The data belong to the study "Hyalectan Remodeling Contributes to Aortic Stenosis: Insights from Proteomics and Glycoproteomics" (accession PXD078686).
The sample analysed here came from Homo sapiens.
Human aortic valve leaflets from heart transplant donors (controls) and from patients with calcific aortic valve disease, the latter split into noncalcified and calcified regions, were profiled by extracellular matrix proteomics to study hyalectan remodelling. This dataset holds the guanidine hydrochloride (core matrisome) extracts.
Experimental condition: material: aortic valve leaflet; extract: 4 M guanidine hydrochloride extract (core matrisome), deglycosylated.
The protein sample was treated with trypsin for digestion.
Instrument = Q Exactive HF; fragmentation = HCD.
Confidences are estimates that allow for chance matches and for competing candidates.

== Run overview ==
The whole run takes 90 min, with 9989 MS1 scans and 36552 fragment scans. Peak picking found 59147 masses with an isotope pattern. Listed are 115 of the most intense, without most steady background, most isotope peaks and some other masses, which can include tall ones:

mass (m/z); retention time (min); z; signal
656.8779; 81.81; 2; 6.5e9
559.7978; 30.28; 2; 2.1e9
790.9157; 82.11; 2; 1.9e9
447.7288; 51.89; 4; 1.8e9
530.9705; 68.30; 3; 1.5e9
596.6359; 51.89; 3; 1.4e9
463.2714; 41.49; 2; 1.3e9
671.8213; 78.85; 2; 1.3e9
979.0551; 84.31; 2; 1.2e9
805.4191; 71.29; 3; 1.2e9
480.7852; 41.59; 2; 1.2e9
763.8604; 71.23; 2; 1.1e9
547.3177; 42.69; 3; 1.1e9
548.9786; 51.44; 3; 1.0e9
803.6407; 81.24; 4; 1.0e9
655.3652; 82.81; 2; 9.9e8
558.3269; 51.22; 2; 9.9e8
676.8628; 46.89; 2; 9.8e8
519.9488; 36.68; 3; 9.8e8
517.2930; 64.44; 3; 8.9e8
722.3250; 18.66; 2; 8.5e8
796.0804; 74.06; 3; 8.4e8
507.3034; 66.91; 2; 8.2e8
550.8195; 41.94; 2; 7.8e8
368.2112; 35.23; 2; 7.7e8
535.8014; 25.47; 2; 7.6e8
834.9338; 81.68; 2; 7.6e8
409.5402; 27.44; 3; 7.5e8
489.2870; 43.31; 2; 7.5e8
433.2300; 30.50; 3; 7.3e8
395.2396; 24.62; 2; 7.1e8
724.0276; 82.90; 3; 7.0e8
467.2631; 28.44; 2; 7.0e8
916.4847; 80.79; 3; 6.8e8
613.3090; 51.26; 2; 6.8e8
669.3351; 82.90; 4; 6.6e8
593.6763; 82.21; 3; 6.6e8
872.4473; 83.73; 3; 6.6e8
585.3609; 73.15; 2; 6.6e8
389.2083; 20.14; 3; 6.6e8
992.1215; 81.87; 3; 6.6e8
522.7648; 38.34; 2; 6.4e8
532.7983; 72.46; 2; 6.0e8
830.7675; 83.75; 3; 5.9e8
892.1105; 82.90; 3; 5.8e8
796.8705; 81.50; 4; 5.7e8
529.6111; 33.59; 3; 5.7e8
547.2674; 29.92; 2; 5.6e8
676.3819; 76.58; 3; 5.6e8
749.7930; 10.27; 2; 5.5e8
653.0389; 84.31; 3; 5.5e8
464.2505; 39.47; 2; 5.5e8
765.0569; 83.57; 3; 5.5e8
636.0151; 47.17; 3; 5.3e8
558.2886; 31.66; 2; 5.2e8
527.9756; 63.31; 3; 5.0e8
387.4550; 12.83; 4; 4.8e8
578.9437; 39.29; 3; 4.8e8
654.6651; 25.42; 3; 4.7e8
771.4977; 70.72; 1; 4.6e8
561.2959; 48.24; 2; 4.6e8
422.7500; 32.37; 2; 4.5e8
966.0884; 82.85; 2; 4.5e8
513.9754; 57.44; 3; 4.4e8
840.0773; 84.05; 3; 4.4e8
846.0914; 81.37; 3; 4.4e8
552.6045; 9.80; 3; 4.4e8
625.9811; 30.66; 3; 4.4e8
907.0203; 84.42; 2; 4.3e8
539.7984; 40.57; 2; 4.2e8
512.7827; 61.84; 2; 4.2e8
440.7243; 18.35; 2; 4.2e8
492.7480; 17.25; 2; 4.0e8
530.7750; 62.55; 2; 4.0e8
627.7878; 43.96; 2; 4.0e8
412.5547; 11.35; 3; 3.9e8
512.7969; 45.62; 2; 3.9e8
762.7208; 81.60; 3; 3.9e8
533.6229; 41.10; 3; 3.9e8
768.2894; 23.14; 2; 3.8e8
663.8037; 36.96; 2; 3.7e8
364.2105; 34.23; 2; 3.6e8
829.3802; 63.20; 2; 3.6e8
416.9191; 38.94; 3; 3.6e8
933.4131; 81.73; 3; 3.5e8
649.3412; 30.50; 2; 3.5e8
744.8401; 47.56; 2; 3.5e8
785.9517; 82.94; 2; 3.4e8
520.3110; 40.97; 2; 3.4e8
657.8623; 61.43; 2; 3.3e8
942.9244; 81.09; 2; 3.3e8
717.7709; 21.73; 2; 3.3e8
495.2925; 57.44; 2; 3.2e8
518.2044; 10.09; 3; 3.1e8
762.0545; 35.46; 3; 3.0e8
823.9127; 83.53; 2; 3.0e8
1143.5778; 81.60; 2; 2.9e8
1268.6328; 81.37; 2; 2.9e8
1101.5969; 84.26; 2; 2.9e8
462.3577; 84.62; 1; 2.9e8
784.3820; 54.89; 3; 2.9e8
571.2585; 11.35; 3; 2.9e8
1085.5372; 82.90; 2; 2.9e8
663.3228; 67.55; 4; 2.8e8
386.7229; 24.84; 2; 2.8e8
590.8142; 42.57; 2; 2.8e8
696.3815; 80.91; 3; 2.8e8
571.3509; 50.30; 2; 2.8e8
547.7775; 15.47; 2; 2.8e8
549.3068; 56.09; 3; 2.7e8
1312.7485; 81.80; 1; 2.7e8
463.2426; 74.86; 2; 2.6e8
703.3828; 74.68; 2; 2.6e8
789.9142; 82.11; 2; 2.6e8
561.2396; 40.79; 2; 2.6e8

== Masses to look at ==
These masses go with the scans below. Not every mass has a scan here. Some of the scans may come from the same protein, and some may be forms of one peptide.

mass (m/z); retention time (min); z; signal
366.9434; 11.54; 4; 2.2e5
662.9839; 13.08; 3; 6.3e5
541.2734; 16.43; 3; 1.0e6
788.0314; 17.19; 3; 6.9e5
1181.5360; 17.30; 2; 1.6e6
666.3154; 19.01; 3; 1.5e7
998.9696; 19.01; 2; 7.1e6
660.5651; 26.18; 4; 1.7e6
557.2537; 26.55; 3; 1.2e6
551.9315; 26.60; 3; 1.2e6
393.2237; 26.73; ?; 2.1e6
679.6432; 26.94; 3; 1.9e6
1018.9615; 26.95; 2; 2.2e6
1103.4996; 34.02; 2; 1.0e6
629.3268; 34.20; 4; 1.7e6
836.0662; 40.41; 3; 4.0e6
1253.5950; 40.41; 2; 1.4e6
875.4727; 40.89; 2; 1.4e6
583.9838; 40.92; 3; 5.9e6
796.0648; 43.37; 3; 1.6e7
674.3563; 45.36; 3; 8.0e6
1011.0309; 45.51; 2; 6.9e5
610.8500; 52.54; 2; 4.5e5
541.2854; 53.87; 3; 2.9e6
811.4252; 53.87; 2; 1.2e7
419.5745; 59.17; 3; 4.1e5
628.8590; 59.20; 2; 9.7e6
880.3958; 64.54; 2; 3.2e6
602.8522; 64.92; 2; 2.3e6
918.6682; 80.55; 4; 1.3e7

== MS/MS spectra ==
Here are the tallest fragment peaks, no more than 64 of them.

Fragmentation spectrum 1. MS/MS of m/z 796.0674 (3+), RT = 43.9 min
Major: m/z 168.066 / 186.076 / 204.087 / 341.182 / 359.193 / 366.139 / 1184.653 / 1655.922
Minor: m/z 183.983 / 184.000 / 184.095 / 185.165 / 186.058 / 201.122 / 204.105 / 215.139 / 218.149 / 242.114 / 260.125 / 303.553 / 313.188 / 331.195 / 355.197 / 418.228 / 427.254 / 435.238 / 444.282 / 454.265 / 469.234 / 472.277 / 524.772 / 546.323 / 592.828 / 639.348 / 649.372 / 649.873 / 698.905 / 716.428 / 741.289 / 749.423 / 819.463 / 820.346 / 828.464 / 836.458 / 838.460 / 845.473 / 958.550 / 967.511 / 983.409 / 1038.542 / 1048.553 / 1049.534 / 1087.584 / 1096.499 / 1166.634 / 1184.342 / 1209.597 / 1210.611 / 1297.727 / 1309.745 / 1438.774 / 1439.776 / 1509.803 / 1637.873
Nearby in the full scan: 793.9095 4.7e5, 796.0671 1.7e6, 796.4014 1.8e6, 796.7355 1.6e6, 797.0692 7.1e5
Peak identities: oxonium HexNAc-2H2O (168.066) | oxonium HexNAc-H2O (186.076) | y2-NH3 (201.122) | oxonium HexNAc (204.087) | y2 (218.149) | b3-H2O (242.114) | b3 (260.125) | a4 (331.195) | b4-H2O (341.182) | b4 (359.193) | oxonium HexHexNAc (366.139) | y4 (418.228) | a5 (444.282) | b5-H2O (454.265) | b5 (472.277) | y5 (546.323) | y11++ (592.828) | y12++ (649.372) | y12++ isotope (649.873) | y13++ (698.905) | y7 (716.428) | y14++ (749.423) | Y0++ (828.464) | y8 (845.473) | y9 (958.550) | y10 (1087.584) | y11-H2O (1166.634) | y11 (1184.653) | y12 (1297.727) | b13 (1309.745) | b14 (1438.774) | b14 isotope (1439.776) | b15 (1509.803) | Y0 (1655.922)
Peptide: SATVIPEIEGIKAEAK with O-linked sugar of composition HexNAc2Hex2 (+730.264 Da); the site is not settled [highly likely]
From: Versican core protein (VCAN, P13611)

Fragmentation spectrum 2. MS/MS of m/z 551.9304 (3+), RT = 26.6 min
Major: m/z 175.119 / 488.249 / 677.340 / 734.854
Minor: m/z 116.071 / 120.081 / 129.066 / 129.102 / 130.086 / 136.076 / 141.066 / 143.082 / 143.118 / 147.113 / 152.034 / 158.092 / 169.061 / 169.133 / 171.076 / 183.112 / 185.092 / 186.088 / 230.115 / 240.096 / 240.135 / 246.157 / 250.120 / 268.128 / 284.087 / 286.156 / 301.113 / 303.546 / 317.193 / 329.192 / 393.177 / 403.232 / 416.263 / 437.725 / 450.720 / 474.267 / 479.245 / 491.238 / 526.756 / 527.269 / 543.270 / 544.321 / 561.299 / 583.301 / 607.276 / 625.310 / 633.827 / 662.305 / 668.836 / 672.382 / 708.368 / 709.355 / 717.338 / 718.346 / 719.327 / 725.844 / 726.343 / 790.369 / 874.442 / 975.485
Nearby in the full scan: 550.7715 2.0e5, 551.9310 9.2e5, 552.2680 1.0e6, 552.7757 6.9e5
Peak identities: internal AA (143.082) | a2 (158.092) | b2-NH3 (169.061) | y1 (175.119) | b2 (186.088) | internal AAS (230.115) | y2 (246.157) | b3-NH3 (284.087) | b3 (301.113) | y3 (317.193) | y4 (416.263) | y9++ (491.238) | y10++ (526.756) | y5 (544.321) | y11++ (583.301) | y12-NH3++ (625.310) | y12++ (633.827) | y13-NH3++ (668.836) | y6 (672.382) | y13++ (677.340) | y14-H2O++ (725.844) | b8-H2O (726.343) | y14++ (734.854) | y15-NH3++ (790.369)
Peptide: GQDSTIAASEQQVAAR with a sodium ion in place of a proton (+21.982 Da) (unlocalised) [highly likely]
From: Versican core protein (VCAN, P13611)

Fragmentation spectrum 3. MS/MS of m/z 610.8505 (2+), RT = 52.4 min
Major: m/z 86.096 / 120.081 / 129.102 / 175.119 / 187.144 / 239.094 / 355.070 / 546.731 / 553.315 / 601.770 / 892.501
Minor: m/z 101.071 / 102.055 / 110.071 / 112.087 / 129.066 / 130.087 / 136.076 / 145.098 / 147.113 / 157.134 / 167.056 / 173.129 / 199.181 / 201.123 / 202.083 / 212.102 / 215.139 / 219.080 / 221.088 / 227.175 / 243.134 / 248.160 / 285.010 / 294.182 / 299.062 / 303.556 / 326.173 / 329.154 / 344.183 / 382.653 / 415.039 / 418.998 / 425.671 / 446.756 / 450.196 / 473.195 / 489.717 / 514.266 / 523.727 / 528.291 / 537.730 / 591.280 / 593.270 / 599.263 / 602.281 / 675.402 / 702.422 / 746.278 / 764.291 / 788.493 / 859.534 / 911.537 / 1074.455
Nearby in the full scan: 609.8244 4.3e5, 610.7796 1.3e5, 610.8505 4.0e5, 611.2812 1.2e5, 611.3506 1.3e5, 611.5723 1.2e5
Peak identities: L/I immonium (86.096) | y1-H2O (129.102) | y1-NH3 (130.087) | y1 (147.113) | a2 (187.144) | b2 (215.139) | y2 (248.160) | b5-H2O (528.291) | y7 (675.402) | y8 (788.493) | y9 (859.534)
Peptide: TLM[Oxidation]ALGSLAVTK [almost certain]
From: Transgelin (TAGLN, Q01995)

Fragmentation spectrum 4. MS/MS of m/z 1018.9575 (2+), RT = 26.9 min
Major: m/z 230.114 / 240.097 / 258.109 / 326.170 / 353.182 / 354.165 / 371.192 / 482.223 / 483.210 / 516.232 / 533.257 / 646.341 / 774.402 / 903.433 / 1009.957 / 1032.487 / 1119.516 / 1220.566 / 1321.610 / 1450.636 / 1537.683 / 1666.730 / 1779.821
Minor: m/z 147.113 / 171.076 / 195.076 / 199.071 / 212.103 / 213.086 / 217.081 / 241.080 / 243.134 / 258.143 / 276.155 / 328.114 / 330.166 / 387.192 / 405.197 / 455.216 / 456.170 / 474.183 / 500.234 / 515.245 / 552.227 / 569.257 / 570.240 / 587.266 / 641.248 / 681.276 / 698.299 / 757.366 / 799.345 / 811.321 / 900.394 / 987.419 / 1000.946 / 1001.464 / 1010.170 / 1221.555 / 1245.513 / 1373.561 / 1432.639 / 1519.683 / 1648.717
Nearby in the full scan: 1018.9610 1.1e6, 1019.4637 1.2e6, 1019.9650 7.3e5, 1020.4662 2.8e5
Peak identities: y1 (147.113) | internal ES-H2O (199.071) | internal ES (217.081) | a2 (230.114) | b2-H2O (240.097) | b2-NH3 (241.080) | internal EI (243.134) | b2 (258.109) | y2-H2O (258.143) | y2 (276.155) | internal IES (330.166) | b3-H2O (353.182) | b3-NH3 (354.165) | b3 (371.192) | y3-H2O (387.192) | y3 (405.197) | internal SEEQ (474.183) | b4-H2O (482.223) | b4-NH3 (483.210) | b4 (500.234) | y4-H2O (515.245) | y4-NH3 (516.232) | y4 (533.257) | b5-H2O (569.257) | b5-NH3 (570.240) | b5 (587.266) | y5 (646.341) | b6-H2O (698.299) | y6-NH3 (757.366) | y6 (774.402) | b7-H2O (799.345) | b8-H2O (900.394) | y7 (903.433) | b9-H2O (987.419) | parent-H2O++ (1009.957) | y8 (1032.487) | y9 (1119.516) | y10 (1220.566) | b11-H2O (1245.513) | y11 (1321.610) | b12-H2O (1373.561) | y12-H2O (1432.639) | y13-H2O (1519.683) | y13 (1537.683) | y14-H2O (1648.717) | y14 (1666.730) | y15 (1779.821)
Peptide: QEIESETTSEEQIQEEK [almost certain]
From: Versican core protein (VCAN, P13611)

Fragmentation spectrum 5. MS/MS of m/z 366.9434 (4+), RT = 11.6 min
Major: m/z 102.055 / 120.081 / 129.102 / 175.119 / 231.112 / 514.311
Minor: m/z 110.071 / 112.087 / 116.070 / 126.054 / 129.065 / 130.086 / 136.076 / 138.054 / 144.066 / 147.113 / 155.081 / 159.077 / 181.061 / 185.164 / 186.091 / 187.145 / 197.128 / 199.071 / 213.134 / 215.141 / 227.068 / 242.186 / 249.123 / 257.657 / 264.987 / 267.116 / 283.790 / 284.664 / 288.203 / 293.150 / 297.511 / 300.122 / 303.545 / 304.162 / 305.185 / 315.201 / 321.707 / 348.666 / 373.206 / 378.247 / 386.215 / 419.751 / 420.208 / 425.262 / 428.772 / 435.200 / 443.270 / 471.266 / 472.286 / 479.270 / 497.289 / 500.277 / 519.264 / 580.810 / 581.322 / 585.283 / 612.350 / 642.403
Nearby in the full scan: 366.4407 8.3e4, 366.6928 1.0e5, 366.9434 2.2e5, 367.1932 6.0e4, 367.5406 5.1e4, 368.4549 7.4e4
Peak identities: a1 (102.055) | R-NH3 immonium (112.087) | F immonium (120.081) | y1-H2O (129.102) | y1-NH3 (130.086) | y1 (147.113) | a2 (249.123) | y4++ (257.657) | y8+++ (315.201) | y5++ (321.707) | y6++ (378.247) | y7++ (428.772) | y8++ (472.286) | y4-NH3 (497.289) | y4 (514.311) | y5 (642.403)
Peptide: EFEDSTLKPNRK picked at isotope +1 [almost certain]
From: Versican core protein (VCAN, P13611)

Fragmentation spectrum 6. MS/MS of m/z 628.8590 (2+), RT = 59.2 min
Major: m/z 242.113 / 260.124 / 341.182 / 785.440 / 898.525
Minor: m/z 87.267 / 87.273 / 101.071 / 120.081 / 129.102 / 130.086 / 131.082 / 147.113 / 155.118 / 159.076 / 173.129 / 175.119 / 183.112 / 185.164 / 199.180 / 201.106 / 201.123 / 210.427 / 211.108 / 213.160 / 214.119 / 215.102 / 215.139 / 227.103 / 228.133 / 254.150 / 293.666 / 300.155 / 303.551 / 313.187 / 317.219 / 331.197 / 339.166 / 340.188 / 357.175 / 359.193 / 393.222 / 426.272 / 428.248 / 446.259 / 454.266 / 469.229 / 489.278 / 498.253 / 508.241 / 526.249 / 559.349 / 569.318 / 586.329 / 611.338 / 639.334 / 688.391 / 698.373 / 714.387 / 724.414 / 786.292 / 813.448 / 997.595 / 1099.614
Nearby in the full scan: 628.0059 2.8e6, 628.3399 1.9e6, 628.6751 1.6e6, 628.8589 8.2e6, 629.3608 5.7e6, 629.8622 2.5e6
Peak identities: y1-H2O (129.102) | y1-NH3 (130.086) | a2 (131.082) | y1 (147.113) | b2 (159.076) | internal TV-CO (173.129) | internal TV-H2O (183.112) | internal VI-CO (185.164) | internal TV (201.123) | internal VI (213.160) | internal PE (227.103) | b3-H2O (242.113) | b3 (260.124) | internal IEG (300.155) | y3 (317.219) | a4 (331.197) | internal IPE (340.188) | b4-H2O (341.182) | b4 (359.193) | y7++ (393.222) | y4-H2O (428.248) | y4 (446.259) | b5-H2O (454.266) | internal PEIE (469.229) | internal PEIEG (526.249) | y5 (559.349) | internal PEIEGI (639.334) | y6 (688.391) | b7 (698.373) | y7 (785.440) | y8 (898.525) | y9 (997.595)
Peptide: SATVIPEIEGIK [almost certain]
From: Versican core protein (VCAN, P13611)

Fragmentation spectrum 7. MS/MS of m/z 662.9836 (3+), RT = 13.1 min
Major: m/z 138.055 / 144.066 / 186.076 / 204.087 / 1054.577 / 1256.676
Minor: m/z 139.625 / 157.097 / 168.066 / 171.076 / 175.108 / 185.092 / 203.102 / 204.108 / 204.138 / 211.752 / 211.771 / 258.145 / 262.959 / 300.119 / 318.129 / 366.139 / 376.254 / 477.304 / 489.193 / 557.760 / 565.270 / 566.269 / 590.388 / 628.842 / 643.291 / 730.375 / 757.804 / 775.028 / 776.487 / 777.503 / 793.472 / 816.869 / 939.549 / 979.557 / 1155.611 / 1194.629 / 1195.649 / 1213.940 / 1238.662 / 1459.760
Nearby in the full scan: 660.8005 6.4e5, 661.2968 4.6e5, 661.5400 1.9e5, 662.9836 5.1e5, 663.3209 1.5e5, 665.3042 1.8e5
Peak identities: oxonium HexNAc fragment (138.055) | oxonium HexNAc fragment (144.066) | oxonium HexNAc-2H2O (168.066) | a2 (175.108) | b2-H2O (185.092) | oxonium HexNAc-H2O (186.076) | b2 (203.102) | oxonium HexNAc (204.087) | b3-H2O (300.119) | b3 (318.129) | oxonium HexHexNAc (366.139) | y3 (376.254) | y4 (477.304) | y5 (590.388) | Y0++ (628.842) | Y1++ (730.375) | y7 (776.487) | y8 (939.549) | y9 (1054.577) | Y0 (1256.676) | Y1 (1459.760)
Peptide: TTDYSVLTTKK and O-linked sugar of composition HexNAc2Hex2 (+730.264 Da), position not fixed by the fragments [highly likely]
From: Versican core protein (VCAN, P13611)

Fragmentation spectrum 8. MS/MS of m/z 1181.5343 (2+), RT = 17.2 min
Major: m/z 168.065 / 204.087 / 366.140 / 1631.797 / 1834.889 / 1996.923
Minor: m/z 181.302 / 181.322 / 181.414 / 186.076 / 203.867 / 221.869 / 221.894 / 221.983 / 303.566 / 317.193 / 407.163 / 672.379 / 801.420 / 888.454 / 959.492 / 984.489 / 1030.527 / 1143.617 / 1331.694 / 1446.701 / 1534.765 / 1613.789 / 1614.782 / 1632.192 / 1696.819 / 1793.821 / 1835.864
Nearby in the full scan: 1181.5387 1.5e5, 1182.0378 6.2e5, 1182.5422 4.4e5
Peak identities: oxonium HexNAc-2H2O (168.065) | oxonium HexNAc-H2O (186.076) | oxonium HexNAc (204.087) | y3 (317.193) | oxonium HexHexNAc (366.140) | y6 (672.379) | y7 (801.420) | y8 (888.454) | y9 (959.492) | y10 (1030.527) | y11 (1143.617) | y13 (1331.694) | Y0 (1631.797) | Y1 (1834.889)
Peptide: GQDSTIAASEQQVAAR plus O-linked sugar of composition HexNAc2Hex2 (+730.264 Da), site not determined [highly likely]
From: Versican core protein (VCAN, P13611)

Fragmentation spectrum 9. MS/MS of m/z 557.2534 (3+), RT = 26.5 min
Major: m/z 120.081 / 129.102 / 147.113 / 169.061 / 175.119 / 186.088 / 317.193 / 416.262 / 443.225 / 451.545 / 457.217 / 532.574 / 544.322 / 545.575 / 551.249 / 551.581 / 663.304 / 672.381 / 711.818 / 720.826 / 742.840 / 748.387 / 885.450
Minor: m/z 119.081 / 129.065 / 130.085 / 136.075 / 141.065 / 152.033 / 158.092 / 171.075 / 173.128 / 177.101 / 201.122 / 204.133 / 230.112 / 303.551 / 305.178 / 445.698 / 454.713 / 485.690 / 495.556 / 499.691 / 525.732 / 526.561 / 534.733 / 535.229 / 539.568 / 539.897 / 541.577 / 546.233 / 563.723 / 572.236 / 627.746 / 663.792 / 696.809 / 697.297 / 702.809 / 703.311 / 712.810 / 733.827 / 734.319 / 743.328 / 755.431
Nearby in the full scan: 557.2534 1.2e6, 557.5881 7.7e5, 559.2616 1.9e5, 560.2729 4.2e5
Peak identities: a2 (158.092) | b2-NH3 (169.061) | y1 (175.119) | b2 (186.088) | internal AAS (230.112) | y3 (317.193) | y4 (416.262) | y13+++ (457.217) | y10-H2O++ (525.732) | y5 (544.322) | parent-H2O+++ (551.249) | parent-NH3+++ (551.581) | y6 (672.381) | y14-H2O++ (733.827) | y14-NH3++ (734.319) | y14++ (742.840)
Peptide: GQDSTIAASEQQVAAR, carrying a calcium ion in place of two protons (+37.947 Da) at an undetermined site [about even]
From: Versican core protein (VCAN, P13611), if the peptide is right

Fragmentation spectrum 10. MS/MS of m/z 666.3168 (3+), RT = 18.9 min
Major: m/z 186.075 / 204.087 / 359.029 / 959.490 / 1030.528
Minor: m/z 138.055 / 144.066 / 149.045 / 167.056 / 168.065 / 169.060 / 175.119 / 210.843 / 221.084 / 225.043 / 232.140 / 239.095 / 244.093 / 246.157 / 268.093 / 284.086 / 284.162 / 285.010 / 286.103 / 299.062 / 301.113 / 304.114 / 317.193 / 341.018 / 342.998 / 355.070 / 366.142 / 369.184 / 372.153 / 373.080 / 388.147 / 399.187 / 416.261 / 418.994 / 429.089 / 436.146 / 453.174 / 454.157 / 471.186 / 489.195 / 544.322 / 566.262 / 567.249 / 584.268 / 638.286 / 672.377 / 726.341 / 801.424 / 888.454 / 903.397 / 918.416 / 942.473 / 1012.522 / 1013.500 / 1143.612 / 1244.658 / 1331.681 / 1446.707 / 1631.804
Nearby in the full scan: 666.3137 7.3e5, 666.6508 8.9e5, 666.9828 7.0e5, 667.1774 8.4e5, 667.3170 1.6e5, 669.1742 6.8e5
Peak identities: oxonium HexNAc fragment (138.055) | oxonium HexNAc fragment (144.066) | oxonium HexNAc-2H2O (168.065) | b2-NH3 (169.060) | y1 (175.119) | oxonium HexNAc-H2O (186.075) | oxonium HexNAc (204.087) | internal QD (244.093) | y2 (246.157) | b3-NH3 (284.086) | internal DST-H2O (286.103) | b3 (301.113) | internal DST (304.114) | y3 (317.193) | oxonium HexHexNAc (366.142) | b4 (388.147) | y4 (416.261) | b5-H2O (471.186) | b5 (489.195) | y5 (544.322) | b6-H2O (584.268) | y6 (672.377) | b8-H2O (726.341) | y7 (801.424) | y8 (888.454) | y9-NH3 (942.473) | y9 (959.490) | y10-H2O (1012.522) | y10-NH3 (1013.500) | y10 (1030.528) | y11 (1143.612) | y12 (1244.658) | y13 (1331.681) | y14 (1446.707) | Y0 (1631.804)
Peptide: GQDSTIAASEQQVAAR, carrying O-linked sugar of composition HexNAc1Hex1 (+365.132 Da) at an undetermined site [highly likely]
From: Versican core protein (VCAN, P13611)

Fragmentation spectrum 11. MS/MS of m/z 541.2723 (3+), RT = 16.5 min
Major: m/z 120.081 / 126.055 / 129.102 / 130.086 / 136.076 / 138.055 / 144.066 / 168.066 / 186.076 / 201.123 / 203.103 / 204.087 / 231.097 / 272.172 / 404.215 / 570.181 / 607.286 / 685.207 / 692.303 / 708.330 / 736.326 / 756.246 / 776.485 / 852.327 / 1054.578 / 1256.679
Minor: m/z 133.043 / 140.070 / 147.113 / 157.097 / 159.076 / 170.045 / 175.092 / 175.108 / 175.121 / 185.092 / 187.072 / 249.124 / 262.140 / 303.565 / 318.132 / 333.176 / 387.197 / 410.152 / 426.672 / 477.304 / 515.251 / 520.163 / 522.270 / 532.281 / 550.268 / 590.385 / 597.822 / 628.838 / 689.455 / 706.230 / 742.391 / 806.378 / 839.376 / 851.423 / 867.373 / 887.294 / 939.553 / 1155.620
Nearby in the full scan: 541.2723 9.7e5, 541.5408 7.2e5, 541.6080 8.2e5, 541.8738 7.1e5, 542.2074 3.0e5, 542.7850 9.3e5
Peak identities: y1-H2O (129.102) | y1-NH3 (130.086) | Y immonium (136.076) | oxonium HexNAc fragment (138.055) | oxonium HexNAc fragment (144.066) | y1 (147.113) | oxonium HexNAc-2H2O (168.066) | a2 (175.108) | b2-H2O (185.092) | oxonium HexNAc-H2O (186.076) | b2 (203.103) | oxonium HexNAc (204.087) | b3 (318.132) | y4 (477.304) | y5 (590.385) | Y0++ (628.838) | y6 (689.455) | y7 (776.485) | y8 (939.553) | y9 (1054.578) | y10 (1155.620) | Y0 (1256.679)
Peptide: TTDYSVLTTKK plus O-linked sugar of composition HexNAc1Hex1 (+365.132 Da), site not determined [highly likely]
From: Versican core protein (VCAN, P13611)

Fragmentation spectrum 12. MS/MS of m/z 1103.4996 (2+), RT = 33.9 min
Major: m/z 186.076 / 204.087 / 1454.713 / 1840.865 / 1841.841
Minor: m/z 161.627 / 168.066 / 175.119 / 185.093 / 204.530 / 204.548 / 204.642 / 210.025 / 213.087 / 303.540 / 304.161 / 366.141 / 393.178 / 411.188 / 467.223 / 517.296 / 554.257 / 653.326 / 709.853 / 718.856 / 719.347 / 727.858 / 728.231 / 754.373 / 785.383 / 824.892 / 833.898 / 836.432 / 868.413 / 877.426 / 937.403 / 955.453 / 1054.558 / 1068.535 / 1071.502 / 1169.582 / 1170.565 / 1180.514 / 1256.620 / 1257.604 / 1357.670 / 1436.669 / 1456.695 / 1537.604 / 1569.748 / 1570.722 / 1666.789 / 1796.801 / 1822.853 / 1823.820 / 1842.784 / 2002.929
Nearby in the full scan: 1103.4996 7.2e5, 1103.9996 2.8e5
Peak identities: oxonium HexNAc-2H2O (168.066) | y1 (175.119) | internal SP (185.093) | oxonium HexNAc-H2O (186.076) | oxonium HexNAc (204.087) | internal PD (213.087) | y2 (304.161) | oxonium HexHexNAc (366.141) | internal PDPT (411.188) | y3 (467.223) | y4 (554.257) | y5 (653.326) | y13-H2O++ (718.856) | y13-NH3++ (719.347) | y13++ (727.858) | y6 (754.373) | y14++ (785.383) | y15-H2O++ (824.892) | y15++ (833.898) | y7 (868.413) | y16++ (877.426) | y8 (955.453) | y9 (1068.535) | y10 (1169.582) | y11 (1256.620) | y12 (1357.670) | y13 (1454.713) | y14 (1569.748) | y15 (1666.789) | Y0 (1840.865)
Peptide: SSPDPTSTLSNTVSYER with O-linked sugar of composition HexNAc1Hex1 (+365.132 Da) (unlocalised) [highly likely]
From: Versican core protein (VCAN, P13611)

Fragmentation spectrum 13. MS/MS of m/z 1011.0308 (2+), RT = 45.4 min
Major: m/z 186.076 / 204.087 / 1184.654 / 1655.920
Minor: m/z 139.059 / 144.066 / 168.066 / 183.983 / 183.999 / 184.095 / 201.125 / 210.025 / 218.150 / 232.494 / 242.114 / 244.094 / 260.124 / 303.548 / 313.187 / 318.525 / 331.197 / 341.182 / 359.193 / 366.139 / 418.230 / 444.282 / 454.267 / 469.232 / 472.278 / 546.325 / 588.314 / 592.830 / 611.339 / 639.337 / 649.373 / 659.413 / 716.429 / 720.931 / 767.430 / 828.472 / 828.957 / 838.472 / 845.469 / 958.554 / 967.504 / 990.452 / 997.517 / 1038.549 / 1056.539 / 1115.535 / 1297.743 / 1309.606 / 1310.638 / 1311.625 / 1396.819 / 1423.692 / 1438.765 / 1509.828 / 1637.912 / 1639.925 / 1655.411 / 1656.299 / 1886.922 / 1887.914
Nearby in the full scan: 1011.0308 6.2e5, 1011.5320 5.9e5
Peak identities: oxonium HexNAc fragment (144.066) | oxonium HexNAc-2H2O (168.066) | oxonium HexNAc-H2O (186.076) | y2-NH3 (201.125) | oxonium HexNAc (204.087) | y2 (218.150) | b3-H2O (242.114) | b3 (260.124) | a4 (331.197) | b4-H2O (341.182) | b4 (359.193) | oxonium HexHexNAc (366.139) | y4 (418.230) | a5 (444.282) | b5-H2O (454.267) | internal PEIE (469.232) | b5 (472.278) | y5 (546.325) | y11++ (592.830) | b12-NH3++ (611.339) | internal PEIEGI (639.337) | y12++ (649.373) | y6 (659.413) | y7 (716.429) | Y0++ (828.472) | y8 (845.469) | y9 (958.554) | b10 (997.517) | y11 (1184.654) | y12 (1297.743) | y13 (1396.819) | b14 (1438.765) | b15 (1509.828) | Y0 (1655.920)
Peptide: SATVIPEIEGIKAEAK with O-linked sugar of composition HexNAc1Hex1 (+365.132 Da) (unlocalised) [highly likely]
From: Versican core protein (VCAN, P13611)

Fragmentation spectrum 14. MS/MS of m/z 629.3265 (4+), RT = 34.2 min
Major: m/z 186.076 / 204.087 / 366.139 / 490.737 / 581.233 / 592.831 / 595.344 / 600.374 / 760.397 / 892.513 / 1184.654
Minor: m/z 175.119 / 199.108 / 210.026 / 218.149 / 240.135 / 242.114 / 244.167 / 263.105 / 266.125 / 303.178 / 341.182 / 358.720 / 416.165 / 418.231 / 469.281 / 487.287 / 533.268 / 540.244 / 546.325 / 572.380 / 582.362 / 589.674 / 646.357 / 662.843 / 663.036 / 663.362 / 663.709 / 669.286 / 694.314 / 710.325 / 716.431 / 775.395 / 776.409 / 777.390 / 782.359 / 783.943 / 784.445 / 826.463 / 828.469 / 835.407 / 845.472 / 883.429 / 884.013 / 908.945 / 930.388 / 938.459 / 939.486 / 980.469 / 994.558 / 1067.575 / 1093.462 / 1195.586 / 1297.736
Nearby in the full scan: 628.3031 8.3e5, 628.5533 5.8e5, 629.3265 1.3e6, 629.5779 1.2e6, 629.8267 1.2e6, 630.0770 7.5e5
Peak identities: oxonium HexNAc-H2O (186.076) | b2-NH3 (199.108) | oxonium HexNAc (204.087) | y2 (218.149) | y7++ (358.720) | oxonium HexHexNAc (366.139) | y4 (418.231) | b5-H2O (469.281) | b5 (487.287) | y5 (546.325) | a6 (572.380) | b6-H2O (582.362) | y11++ (592.831) | Y0+++ (595.344) | b6 (600.374) | Y1+++ (663.036) | y7 (716.431) | b15++ (783.943) | b15++ isotope (784.445) | b8 (826.463) | y16++ (828.469) | y8 (845.472) | Y0++ (892.513) | y11 (1184.654) | y12 (1297.736)
Peptide: KSATVIPEIEGIKAEAK, carrying O-linked sugar of composition HexNAc2Hex2 (+730.264 Da) at an undetermined site [highly likely]
From: Versican core protein (VCAN, P13611)

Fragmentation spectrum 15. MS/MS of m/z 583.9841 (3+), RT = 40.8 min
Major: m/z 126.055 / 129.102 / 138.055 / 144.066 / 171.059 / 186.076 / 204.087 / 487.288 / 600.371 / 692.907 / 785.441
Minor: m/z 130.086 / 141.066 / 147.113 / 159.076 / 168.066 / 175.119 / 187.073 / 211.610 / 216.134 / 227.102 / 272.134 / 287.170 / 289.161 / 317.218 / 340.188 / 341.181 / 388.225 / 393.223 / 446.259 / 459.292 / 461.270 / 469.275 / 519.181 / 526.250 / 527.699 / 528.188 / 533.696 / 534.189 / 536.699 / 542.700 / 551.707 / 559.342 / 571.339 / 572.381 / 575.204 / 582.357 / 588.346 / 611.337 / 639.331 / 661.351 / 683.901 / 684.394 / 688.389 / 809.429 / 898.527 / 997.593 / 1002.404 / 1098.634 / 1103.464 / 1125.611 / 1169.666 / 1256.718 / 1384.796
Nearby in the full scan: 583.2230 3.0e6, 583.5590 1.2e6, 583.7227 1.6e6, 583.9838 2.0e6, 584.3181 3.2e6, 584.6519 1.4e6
Peak identities: y1-H2O (129.102) | y1-NH3 (130.086) | oxonium HexNAc fragment (138.055) | internal SA-H2O (141.066) | oxonium HexNAc fragment (144.066) | y1 (147.113) | internal SA (159.076) | oxonium HexNAc-2H2O (168.066) | oxonium HexNAc-H2O (186.076) | internal EG (187.073) | oxonium HexNAc (204.087) | b2 (216.134) | internal PE (227.102) | b3 (287.170) | y3 (317.218) | internal IPE (340.188) | b4 (388.225) | y7++ (393.223) | y4 (446.259) | a5 (459.292) | b9-H2O++ (461.270) | b5-H2O (469.275) | b5 (487.288) | internal PEIEG (526.250) | y5 (559.342) | b6-H2O (582.357) | b6 (600.371) | b12-NH3++ (611.337) | internal PEIEGI (639.331) | y6 (688.389) | Y0++ (692.907) | y7 (785.441) | b8-NH3 (809.429) | y8 (898.527) | y9 (997.593) | y10 (1098.634) | b11 (1125.611) | y11 (1169.666) | y12 (1256.718) | Y0 (1384.796)
Peptide: KSATVIPEIEGIK with O-linked sugar of composition HexNAc1Hex1 (+365.132 Da); the site is not settled [highly likely]
From: Versican core protein (VCAN, P13611)

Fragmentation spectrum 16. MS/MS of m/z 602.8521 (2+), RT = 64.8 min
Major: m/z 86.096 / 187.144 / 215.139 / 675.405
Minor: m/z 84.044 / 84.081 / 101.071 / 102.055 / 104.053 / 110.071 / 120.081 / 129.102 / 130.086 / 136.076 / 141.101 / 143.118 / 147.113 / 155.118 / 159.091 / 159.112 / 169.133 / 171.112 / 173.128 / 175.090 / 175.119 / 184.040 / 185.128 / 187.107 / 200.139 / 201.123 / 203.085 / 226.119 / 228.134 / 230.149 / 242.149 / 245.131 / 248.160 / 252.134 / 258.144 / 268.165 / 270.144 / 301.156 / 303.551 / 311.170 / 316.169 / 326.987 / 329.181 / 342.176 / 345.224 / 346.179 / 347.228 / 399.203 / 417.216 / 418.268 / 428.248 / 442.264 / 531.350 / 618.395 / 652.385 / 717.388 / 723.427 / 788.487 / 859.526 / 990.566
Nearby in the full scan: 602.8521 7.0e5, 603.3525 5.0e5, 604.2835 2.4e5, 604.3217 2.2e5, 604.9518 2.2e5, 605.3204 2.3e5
Compared with scan 3, this peptide measures about 16.00 Da lighter. Shared peaks include that scan's b2, y1, y2, y7, y8 and y9.
Peak identities: K-NH3 immonium (84.081) | L/I immonium (86.096) | M immonium (104.053) | y1-H2O (129.102) | y1-NH3 (130.086) | internal LG-CO (143.118) | y1 (147.113) | internal LG (171.112) | internal SL-CO (173.128) | internal MA-CO (175.090) | internal AL (185.128) | a2 (187.144) | internal SL (201.123) | internal MA (203.085) | b2 (215.139) | y2-H2O (230.149) | internal ALG (242.149) | internal LM (245.131) | y2 (248.160) | internal LGS (258.144) | internal LMA (316.169) | internal ALGS (329.181) | b3 (346.179) | y3 (347.228) | b4-H2O (399.203) | b4 (417.216) | y4 (418.268) | y5 (531.350) | y7 (675.405) | y8 (788.487) | y9 (859.526) | y10 (990.566)
Peptide: TLMALGSLAVTK [almost certain]
From: Transgelin (TAGLN, Q01995)

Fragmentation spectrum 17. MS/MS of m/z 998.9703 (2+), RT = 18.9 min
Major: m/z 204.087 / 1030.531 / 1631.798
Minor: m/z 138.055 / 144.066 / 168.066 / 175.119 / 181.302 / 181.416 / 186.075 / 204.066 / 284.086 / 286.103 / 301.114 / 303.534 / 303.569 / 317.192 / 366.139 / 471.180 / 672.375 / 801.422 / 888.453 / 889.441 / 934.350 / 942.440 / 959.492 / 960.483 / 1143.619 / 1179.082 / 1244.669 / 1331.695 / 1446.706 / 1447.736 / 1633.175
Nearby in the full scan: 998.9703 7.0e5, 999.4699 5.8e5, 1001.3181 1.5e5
Peak identities: oxonium HexNAc fragment (138.055) | oxonium HexNAc fragment (144.066) | oxonium HexNAc-2H2O (168.066) | y1 (175.119) | oxonium HexNAc-H2O (186.075) | oxonium HexNAc (204.087) | b3-NH3 (284.086) | b3 (301.114) | y3 (317.192) | oxonium HexHexNAc (366.139) | b5-H2O (471.180) | y6 (672.375) | y7 (801.422) | y8 (888.453) | y9 (959.492) | y10 (1030.531) | y11 (1143.619) | y12 (1244.669) | y13 (1331.695) | y14 (1446.706) | Y0 (1631.798)
Peptide: GQDSTIAASEQQVAAR plus O-linked sugar of composition HexNAc1Hex1 (+365.132 Da), site not determined [highly likely]
From: Versican core protein (VCAN, P13611)

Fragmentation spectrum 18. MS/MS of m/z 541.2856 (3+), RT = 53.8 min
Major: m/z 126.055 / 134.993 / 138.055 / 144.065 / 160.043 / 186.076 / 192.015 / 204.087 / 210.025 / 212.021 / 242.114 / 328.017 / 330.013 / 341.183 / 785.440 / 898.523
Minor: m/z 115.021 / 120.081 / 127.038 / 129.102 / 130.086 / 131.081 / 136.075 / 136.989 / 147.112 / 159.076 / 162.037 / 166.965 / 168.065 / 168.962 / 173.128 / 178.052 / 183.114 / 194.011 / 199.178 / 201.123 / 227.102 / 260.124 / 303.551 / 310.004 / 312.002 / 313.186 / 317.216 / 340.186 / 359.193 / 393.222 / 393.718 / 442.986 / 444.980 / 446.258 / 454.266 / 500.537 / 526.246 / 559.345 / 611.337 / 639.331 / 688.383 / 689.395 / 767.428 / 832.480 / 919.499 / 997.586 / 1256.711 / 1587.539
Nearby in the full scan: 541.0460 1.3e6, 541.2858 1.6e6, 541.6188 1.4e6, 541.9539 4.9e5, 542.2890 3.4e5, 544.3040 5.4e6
Peak identities: y1-H2O (129.102) | y1-NH3 (130.086) | a2 (131.081) | oxonium HexNAc fragment (138.055) | oxonium HexNAc fragment (144.065) | y1 (147.112) | b2 (159.076) | oxonium HexNAc-2H2O (168.065) | internal TV-CO (173.128) | internal TV-H2O (183.114) | oxonium HexNAc-H2O (186.076) | internal TV (201.123) | oxonium HexNAc (204.087) | internal PE (227.102) | b3-H2O (242.114) | b3 (260.124) | y3 (317.216) | internal IPE (340.186) | b4-H2O (341.183) | b4 (359.193) | y7++ (393.222) | y4 (446.258) | b5-H2O (454.266) | internal PEIEG (526.246) | y5 (559.345) | internal PEIEGI (639.331) | y6 (688.383) | y7-H2O (767.428) | y7 (785.440) | y8 (898.523) | y9 (997.586) | Y0 (1256.711)
Peptide: SATVIPEIEGIK with O-linked sugar of composition HexNAc1Hex1 (+365.132 Da) (unlocalised) [highly likely]
From: Versican core protein (VCAN, P13611)

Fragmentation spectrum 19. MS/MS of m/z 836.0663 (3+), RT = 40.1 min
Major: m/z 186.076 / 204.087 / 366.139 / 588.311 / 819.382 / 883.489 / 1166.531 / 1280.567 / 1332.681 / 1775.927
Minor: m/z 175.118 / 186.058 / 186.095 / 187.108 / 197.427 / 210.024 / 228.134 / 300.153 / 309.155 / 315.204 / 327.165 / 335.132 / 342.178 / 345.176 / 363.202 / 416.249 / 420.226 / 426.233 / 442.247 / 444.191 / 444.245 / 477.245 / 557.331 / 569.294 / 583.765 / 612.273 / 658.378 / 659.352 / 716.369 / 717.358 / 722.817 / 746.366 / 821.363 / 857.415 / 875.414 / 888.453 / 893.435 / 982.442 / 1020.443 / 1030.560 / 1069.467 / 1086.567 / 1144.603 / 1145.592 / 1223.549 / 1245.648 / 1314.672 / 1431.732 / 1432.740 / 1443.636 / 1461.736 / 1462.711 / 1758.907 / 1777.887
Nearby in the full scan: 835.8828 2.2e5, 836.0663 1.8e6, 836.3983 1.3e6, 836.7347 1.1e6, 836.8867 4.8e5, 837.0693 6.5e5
Peak identities: oxonium HexNAc-H2O (186.076) | b2 (187.108) | oxonium HexNAc (204.087) | y3 (315.204) | b4-H2O (327.165) | b4 (345.176) | oxonium HexHexNAc (366.139) | a5 (416.249) | b5-H2O (426.233) | y8++ (442.247) | b5 (444.245) | y5 (557.331) | internal PQTIE (569.294) | y6 (658.378) | y13++ (716.369) | b8 (746.366) | y8 (883.489) | Y0++ (888.453) | b9 (893.435) | y9 (1030.560) | y10 (1144.603) | y11 (1245.648) | b13-H2O (1314.672) | b13 (1332.681) | y13 (1431.732) | y13 isotope (1432.740) | b14 (1461.736) | Y0 (1775.927)
Peptide: VSGTVSTNFPQTIEPAK plus O-linked sugar of composition HexNAc2Hex2 (+730.264 Da), site not determined [highly likely]
From: Versican core protein (VCAN, P13611)

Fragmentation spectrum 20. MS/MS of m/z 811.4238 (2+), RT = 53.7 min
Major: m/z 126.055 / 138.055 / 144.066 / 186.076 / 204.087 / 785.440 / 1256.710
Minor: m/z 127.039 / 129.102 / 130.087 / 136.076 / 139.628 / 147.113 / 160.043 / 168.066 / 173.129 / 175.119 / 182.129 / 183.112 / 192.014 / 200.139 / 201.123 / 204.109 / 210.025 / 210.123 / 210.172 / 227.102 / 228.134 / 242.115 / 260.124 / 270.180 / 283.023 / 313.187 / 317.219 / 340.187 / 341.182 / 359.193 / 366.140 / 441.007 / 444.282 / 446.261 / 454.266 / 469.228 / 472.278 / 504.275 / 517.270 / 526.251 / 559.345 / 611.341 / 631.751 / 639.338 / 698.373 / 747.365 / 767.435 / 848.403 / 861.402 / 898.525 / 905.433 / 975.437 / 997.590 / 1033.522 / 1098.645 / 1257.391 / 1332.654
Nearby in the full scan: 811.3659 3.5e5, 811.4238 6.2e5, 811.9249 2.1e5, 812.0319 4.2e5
Peak identities: y1-H2O (129.102) | y1-NH3 (130.087) | oxonium HexNAc fragment (138.055) | oxonium HexNAc fragment (144.066) | y1 (147.113) | oxonium HexNAc-2H2O (168.066) | internal TV-CO (173.129) | internal TV-H2O (183.112) | oxonium HexNAc-H2O (186.076) | internal TV (201.123) | oxonium HexNAc (204.087) | internal PE (227.102) | b3-H2O (242.115) | b3 (260.124) | y3 (317.219) | internal IPE (340.187) | b4-H2O (341.182) | b4 (359.193) | oxonium HexHexNAc (366.140) | a5 (444.282) | y4 (446.261) | b5-H2O (454.266) | internal PEIE (469.228) | b5 (472.278) | internal PEIEG (526.251) | y5 (559.345) | internal PEIEGI (639.338) | b7 (698.373) | y7-H2O (767.435) | y7 (785.440) | y8 (898.525) | y9 (997.590) | y10 (1098.645) | Y0 (1256.710)
Peptide: SATVIPEIEGIK + O-linked sugar of composition HexNAc1Hex1 (+365.132 Da) (site open) [highly likely]
From: Versican core protein (VCAN, P13611)

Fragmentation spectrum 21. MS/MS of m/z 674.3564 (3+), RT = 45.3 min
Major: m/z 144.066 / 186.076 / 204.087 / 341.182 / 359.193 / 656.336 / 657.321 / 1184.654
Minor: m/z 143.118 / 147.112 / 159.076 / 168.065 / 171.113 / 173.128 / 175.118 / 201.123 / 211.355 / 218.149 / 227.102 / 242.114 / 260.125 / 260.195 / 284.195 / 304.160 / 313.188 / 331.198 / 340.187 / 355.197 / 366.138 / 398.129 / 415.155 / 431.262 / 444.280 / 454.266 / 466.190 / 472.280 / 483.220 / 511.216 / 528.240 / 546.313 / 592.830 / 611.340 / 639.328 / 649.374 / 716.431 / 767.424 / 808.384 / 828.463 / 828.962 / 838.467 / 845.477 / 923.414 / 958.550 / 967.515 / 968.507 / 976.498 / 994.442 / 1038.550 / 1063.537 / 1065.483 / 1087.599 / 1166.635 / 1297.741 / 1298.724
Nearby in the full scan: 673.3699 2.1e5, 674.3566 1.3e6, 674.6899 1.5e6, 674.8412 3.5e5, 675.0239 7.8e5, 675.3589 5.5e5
Peak identities: internal GI-CO (143.118) | oxonium HexNAc fragment (144.066) | y1 (147.112) | b2 (159.076) | oxonium HexNAc-2H2O (168.065) | internal GI (171.113) | oxonium HexNAc-H2O (186.076) | y2-NH3 (201.123) | oxonium HexNAc (204.087) | y2 (218.149) | internal PE (227.102) | b3-H2O (242.114) | b3 (260.125) | a4 (331.198) | internal IPE (340.187) | b4-H2O (341.182) | b4 (359.193) | oxonium HexHexNAc (366.138) | a5 (444.280) | b5-H2O (454.266) | b5 (472.280) | y11++ (592.830) | b12-NH3++ (611.340) | y12++ (649.374) | y7 (716.431) | Y0++ (828.463) | y8 (845.477) | y9 (958.550) | y10 (1087.599) | y11-H2O (1166.635) | y11 (1184.654) | y12 (1297.741)
Peptide: SATVIPEIEGIKAEAK + O-linked sugar of composition HexNAc1Hex1 (+365.132 Da) (site open) [highly likely]
From: Versican core protein (VCAN, P13611)

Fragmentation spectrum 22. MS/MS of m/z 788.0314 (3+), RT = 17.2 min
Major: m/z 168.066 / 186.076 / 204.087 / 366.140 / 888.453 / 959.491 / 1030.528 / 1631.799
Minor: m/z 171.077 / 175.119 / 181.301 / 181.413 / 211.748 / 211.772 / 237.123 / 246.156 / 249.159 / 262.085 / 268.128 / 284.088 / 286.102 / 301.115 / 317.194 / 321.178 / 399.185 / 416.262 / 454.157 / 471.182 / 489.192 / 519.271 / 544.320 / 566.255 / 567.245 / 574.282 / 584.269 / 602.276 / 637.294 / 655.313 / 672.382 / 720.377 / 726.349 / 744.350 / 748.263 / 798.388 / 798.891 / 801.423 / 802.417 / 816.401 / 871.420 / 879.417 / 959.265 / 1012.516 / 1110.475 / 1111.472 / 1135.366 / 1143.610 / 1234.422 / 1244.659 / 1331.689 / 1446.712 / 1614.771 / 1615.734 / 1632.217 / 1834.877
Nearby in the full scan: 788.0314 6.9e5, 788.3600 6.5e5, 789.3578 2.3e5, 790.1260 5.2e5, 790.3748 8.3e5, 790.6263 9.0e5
Peak identities: oxonium HexNAc-2H2O (168.066) | y1 (175.119) | oxonium HexNAc-H2O (186.076) | oxonium HexNAc (204.087) | y2 (246.156) | b3-NH3 (284.088) | b3 (301.115) | y3 (317.194) | oxonium HexHexNAc (366.140) | y4 (416.262) | b5-H2O (471.182) | b5 (489.192) | y5 (544.320) | a6 (574.282) | b6-H2O (584.269) | b6 (602.276) | y6 (672.382) | b8 (744.350) | y7 (801.423) | Y0++ (816.401) | y8-NH3 (871.420) | y8 (888.453) | y9 (959.491) | y10-H2O (1012.516) | y10 (1030.528) | y11 (1143.610) | y12 (1244.659) | y13 (1331.689) | y14 (1446.712) | Y0 (1631.799) | Y1 (1834.877)
Peptide: GQDSTIAASEQQVAAR, carrying O-linked sugar of composition HexNAc2Hex2 (+730.264 Da) at an undetermined site [highly likely]
From: Versican core protein (VCAN, P13611)

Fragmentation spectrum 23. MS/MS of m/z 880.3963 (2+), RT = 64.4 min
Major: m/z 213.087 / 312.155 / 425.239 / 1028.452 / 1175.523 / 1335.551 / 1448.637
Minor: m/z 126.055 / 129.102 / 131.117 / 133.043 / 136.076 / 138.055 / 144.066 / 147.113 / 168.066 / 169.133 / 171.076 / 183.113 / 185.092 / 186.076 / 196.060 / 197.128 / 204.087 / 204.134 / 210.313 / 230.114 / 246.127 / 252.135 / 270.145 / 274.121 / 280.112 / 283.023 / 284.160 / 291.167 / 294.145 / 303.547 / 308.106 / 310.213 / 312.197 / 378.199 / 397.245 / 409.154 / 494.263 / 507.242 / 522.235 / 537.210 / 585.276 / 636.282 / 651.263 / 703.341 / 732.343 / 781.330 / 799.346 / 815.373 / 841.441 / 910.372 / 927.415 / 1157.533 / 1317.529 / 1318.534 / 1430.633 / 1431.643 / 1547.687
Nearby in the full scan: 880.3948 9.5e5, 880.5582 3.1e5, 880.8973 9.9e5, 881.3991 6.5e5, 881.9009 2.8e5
Peak identities: y1-H2O (129.102) | C(cam) immonium (133.043) | Y immonium (136.076) | y1 (147.113) | internal PV-CO (169.133) | a2 (185.092) | internal PV (197.128) | y2 (204.134) | b2 (213.087) | internal TQ (230.114) | internal LC[Carbamidomethyl]-CO (246.127) | internal LC[Carbamidomethyl] (274.121) | internal C[Carbamidomethyl]F-CO (280.112) | a3 (284.160) | y3 (291.167) | b3-H2O (294.145) | internal C[Carbamidomethyl]F (308.106) | internal PVL (310.213) | b3 (312.155) | y4 (378.199) | a4 (397.245) | internal C[Carbamidomethyl]FT (409.154) | b4 (425.239) | y5 (507.242) | internal LC[Carbamidomethyl]FT (522.235) | internal C[Carbamidomethyl]FTQ (537.210) | b5 (585.276) | y6 (636.282) | b6 (732.343) | y7-H2O (781.330) | y7 (799.346) | b7-H2O (815.373) | y8-NH3 (910.372) | y8 (927.415) | y9 (1028.452) | y10 (1175.523) | y11-H2O (1317.529) | y11-NH3 (1318.534) | y11 (1335.551) | y12-H2O (1430.633) | y12-H2O isotope (1431.643) | y12 (1448.637)
Peptide: DPVLC[Carbamidomethyl]FTQYEESSGK [almost certain]
From: Properdin (CFP, P27918)

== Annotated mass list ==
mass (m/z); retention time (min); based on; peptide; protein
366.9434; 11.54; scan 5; EFEDSTLKPNRK picked at isotope +1; VCAN
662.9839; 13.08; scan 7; TTDYSVLTTKK, carrying O-linked sugar of composition HexNAc2Hex2 (+730.264 Da) at an undetermined site; VCAN
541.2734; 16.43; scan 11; TTDYSVLTTKK plus O-linked sugar of composition HexNAc1Hex1 (+365.132 Da), site not determined; VCAN
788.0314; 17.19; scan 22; GQDSTIAASEQQVAAR plus O-linked sugar of composition HexNAc2Hex2 (+730.264 Da), site not determined; VCAN
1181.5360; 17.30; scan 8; GQDSTIAASEQQVAAR + O-linked sugar of composition HexNAc2Hex2 (+730.264 Da) (site open); VCAN
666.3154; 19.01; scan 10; GQDSTIAASEQQVAAR and O-linked sugar of composition HexNAc1Hex1 (+365.132 Da), position not fixed by the fragments; VCAN
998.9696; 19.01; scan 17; GQDSTIAASEQQVAAR plus O-linked sugar of composition HexNAc1Hex1 (+365.132 Da), site not determined; VCAN
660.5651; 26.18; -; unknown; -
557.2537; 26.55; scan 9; GQDSTIAASEQQVAAR with a calcium ion in place of two protons (+37.947 Da) (unlocalised) (only a guess); VCAN, if the peptide is right
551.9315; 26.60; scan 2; GQDSTIAASEQQVAAR, carrying a sodium ion in place of a proton (+21.982 Da) at an undetermined site; VCAN
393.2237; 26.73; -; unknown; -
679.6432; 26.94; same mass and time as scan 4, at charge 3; QEIESETTSEEQIQEEK; VCAN
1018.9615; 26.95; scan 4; QEIESETTSEEQIQEEK; VCAN
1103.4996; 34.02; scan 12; SSPDPTSTLSNTVSYER with O-linked sugar of composition HexNAc1Hex1 (+365.132 Da); the site is not settled; VCAN
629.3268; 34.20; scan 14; KSATVIPEIEGIKAEAK and O-linked sugar of composition HexNAc2Hex2 (+730.264 Da), position not fixed by the fragments; VCAN
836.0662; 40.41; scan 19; VSGTVSTNFPQTIEPAK with O-linked sugar of composition HexNAc2Hex2 (+730.264 Da) (unlocalised); VCAN
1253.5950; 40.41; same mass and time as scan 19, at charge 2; VSGTVSTNFPQTIEPAK and O-linked sugar of composition HexNAc2Hex2 (+730.264 Da), position not fixed by the fragments; VCAN
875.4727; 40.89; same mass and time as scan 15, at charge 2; KSATVIPEIEGIK, carrying O-linked sugar of composition HexNAc1Hex1 (+365.132 Da) at an undetermined site; VCAN
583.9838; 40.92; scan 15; KSATVIPEIEGIK + O-linked sugar of composition HexNAc1Hex1 (+365.132 Da) (site open); VCAN
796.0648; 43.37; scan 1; SATVIPEIEGIKAEAK, carrying O-linked sugar of composition HexNAc2Hex2 (+730.264 Da) at an undetermined site; VCAN
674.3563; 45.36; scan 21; SATVIPEIEGIKAEAK plus O-linked sugar of composition HexNAc1Hex1 (+365.132 Da), site not determined; VCAN
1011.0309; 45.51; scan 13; SATVIPEIEGIKAEAK + O-linked sugar of composition HexNAc1Hex1 (+365.132 Da) (site open); VCAN
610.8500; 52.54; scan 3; TLM[Oxidation]ALGSLAVTK; TAGLN
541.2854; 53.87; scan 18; SATVIPEIEGIK and O-linked sugar of composition HexNAc1Hex1 (+365.132 Da), position not fixed by the fragments; VCAN
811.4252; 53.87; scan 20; SATVIPEIEGIK and O-linked sugar of composition HexNAc1Hex1 (+365.132 Da), position not fixed by the fragments; VCAN
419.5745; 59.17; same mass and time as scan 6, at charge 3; SATVIPEIEGIK; VCAN
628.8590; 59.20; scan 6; SATVIPEIEGIK; VCAN
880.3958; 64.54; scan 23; DPVLC[Carbamidomethyl]FTQYEESSGK; CFP
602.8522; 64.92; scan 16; TLMALGSLAVTK; TAGLN
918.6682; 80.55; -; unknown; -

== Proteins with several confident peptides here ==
- Scans 1, 2, 4, 5, 6, 7, 8, 10, 11, 12, 13, 14, 15, 17, 18, 19, 20, 21 and 22: 10 peptides of Versican core protein (VCAN, P13611). These scans cover residues 2080-2096, 2108-2124, 2152-2162, 2498-2514, 2526-2537, 2698-2714 and 3021-3036 of its 3396 residues. Scan 9 may belong here too.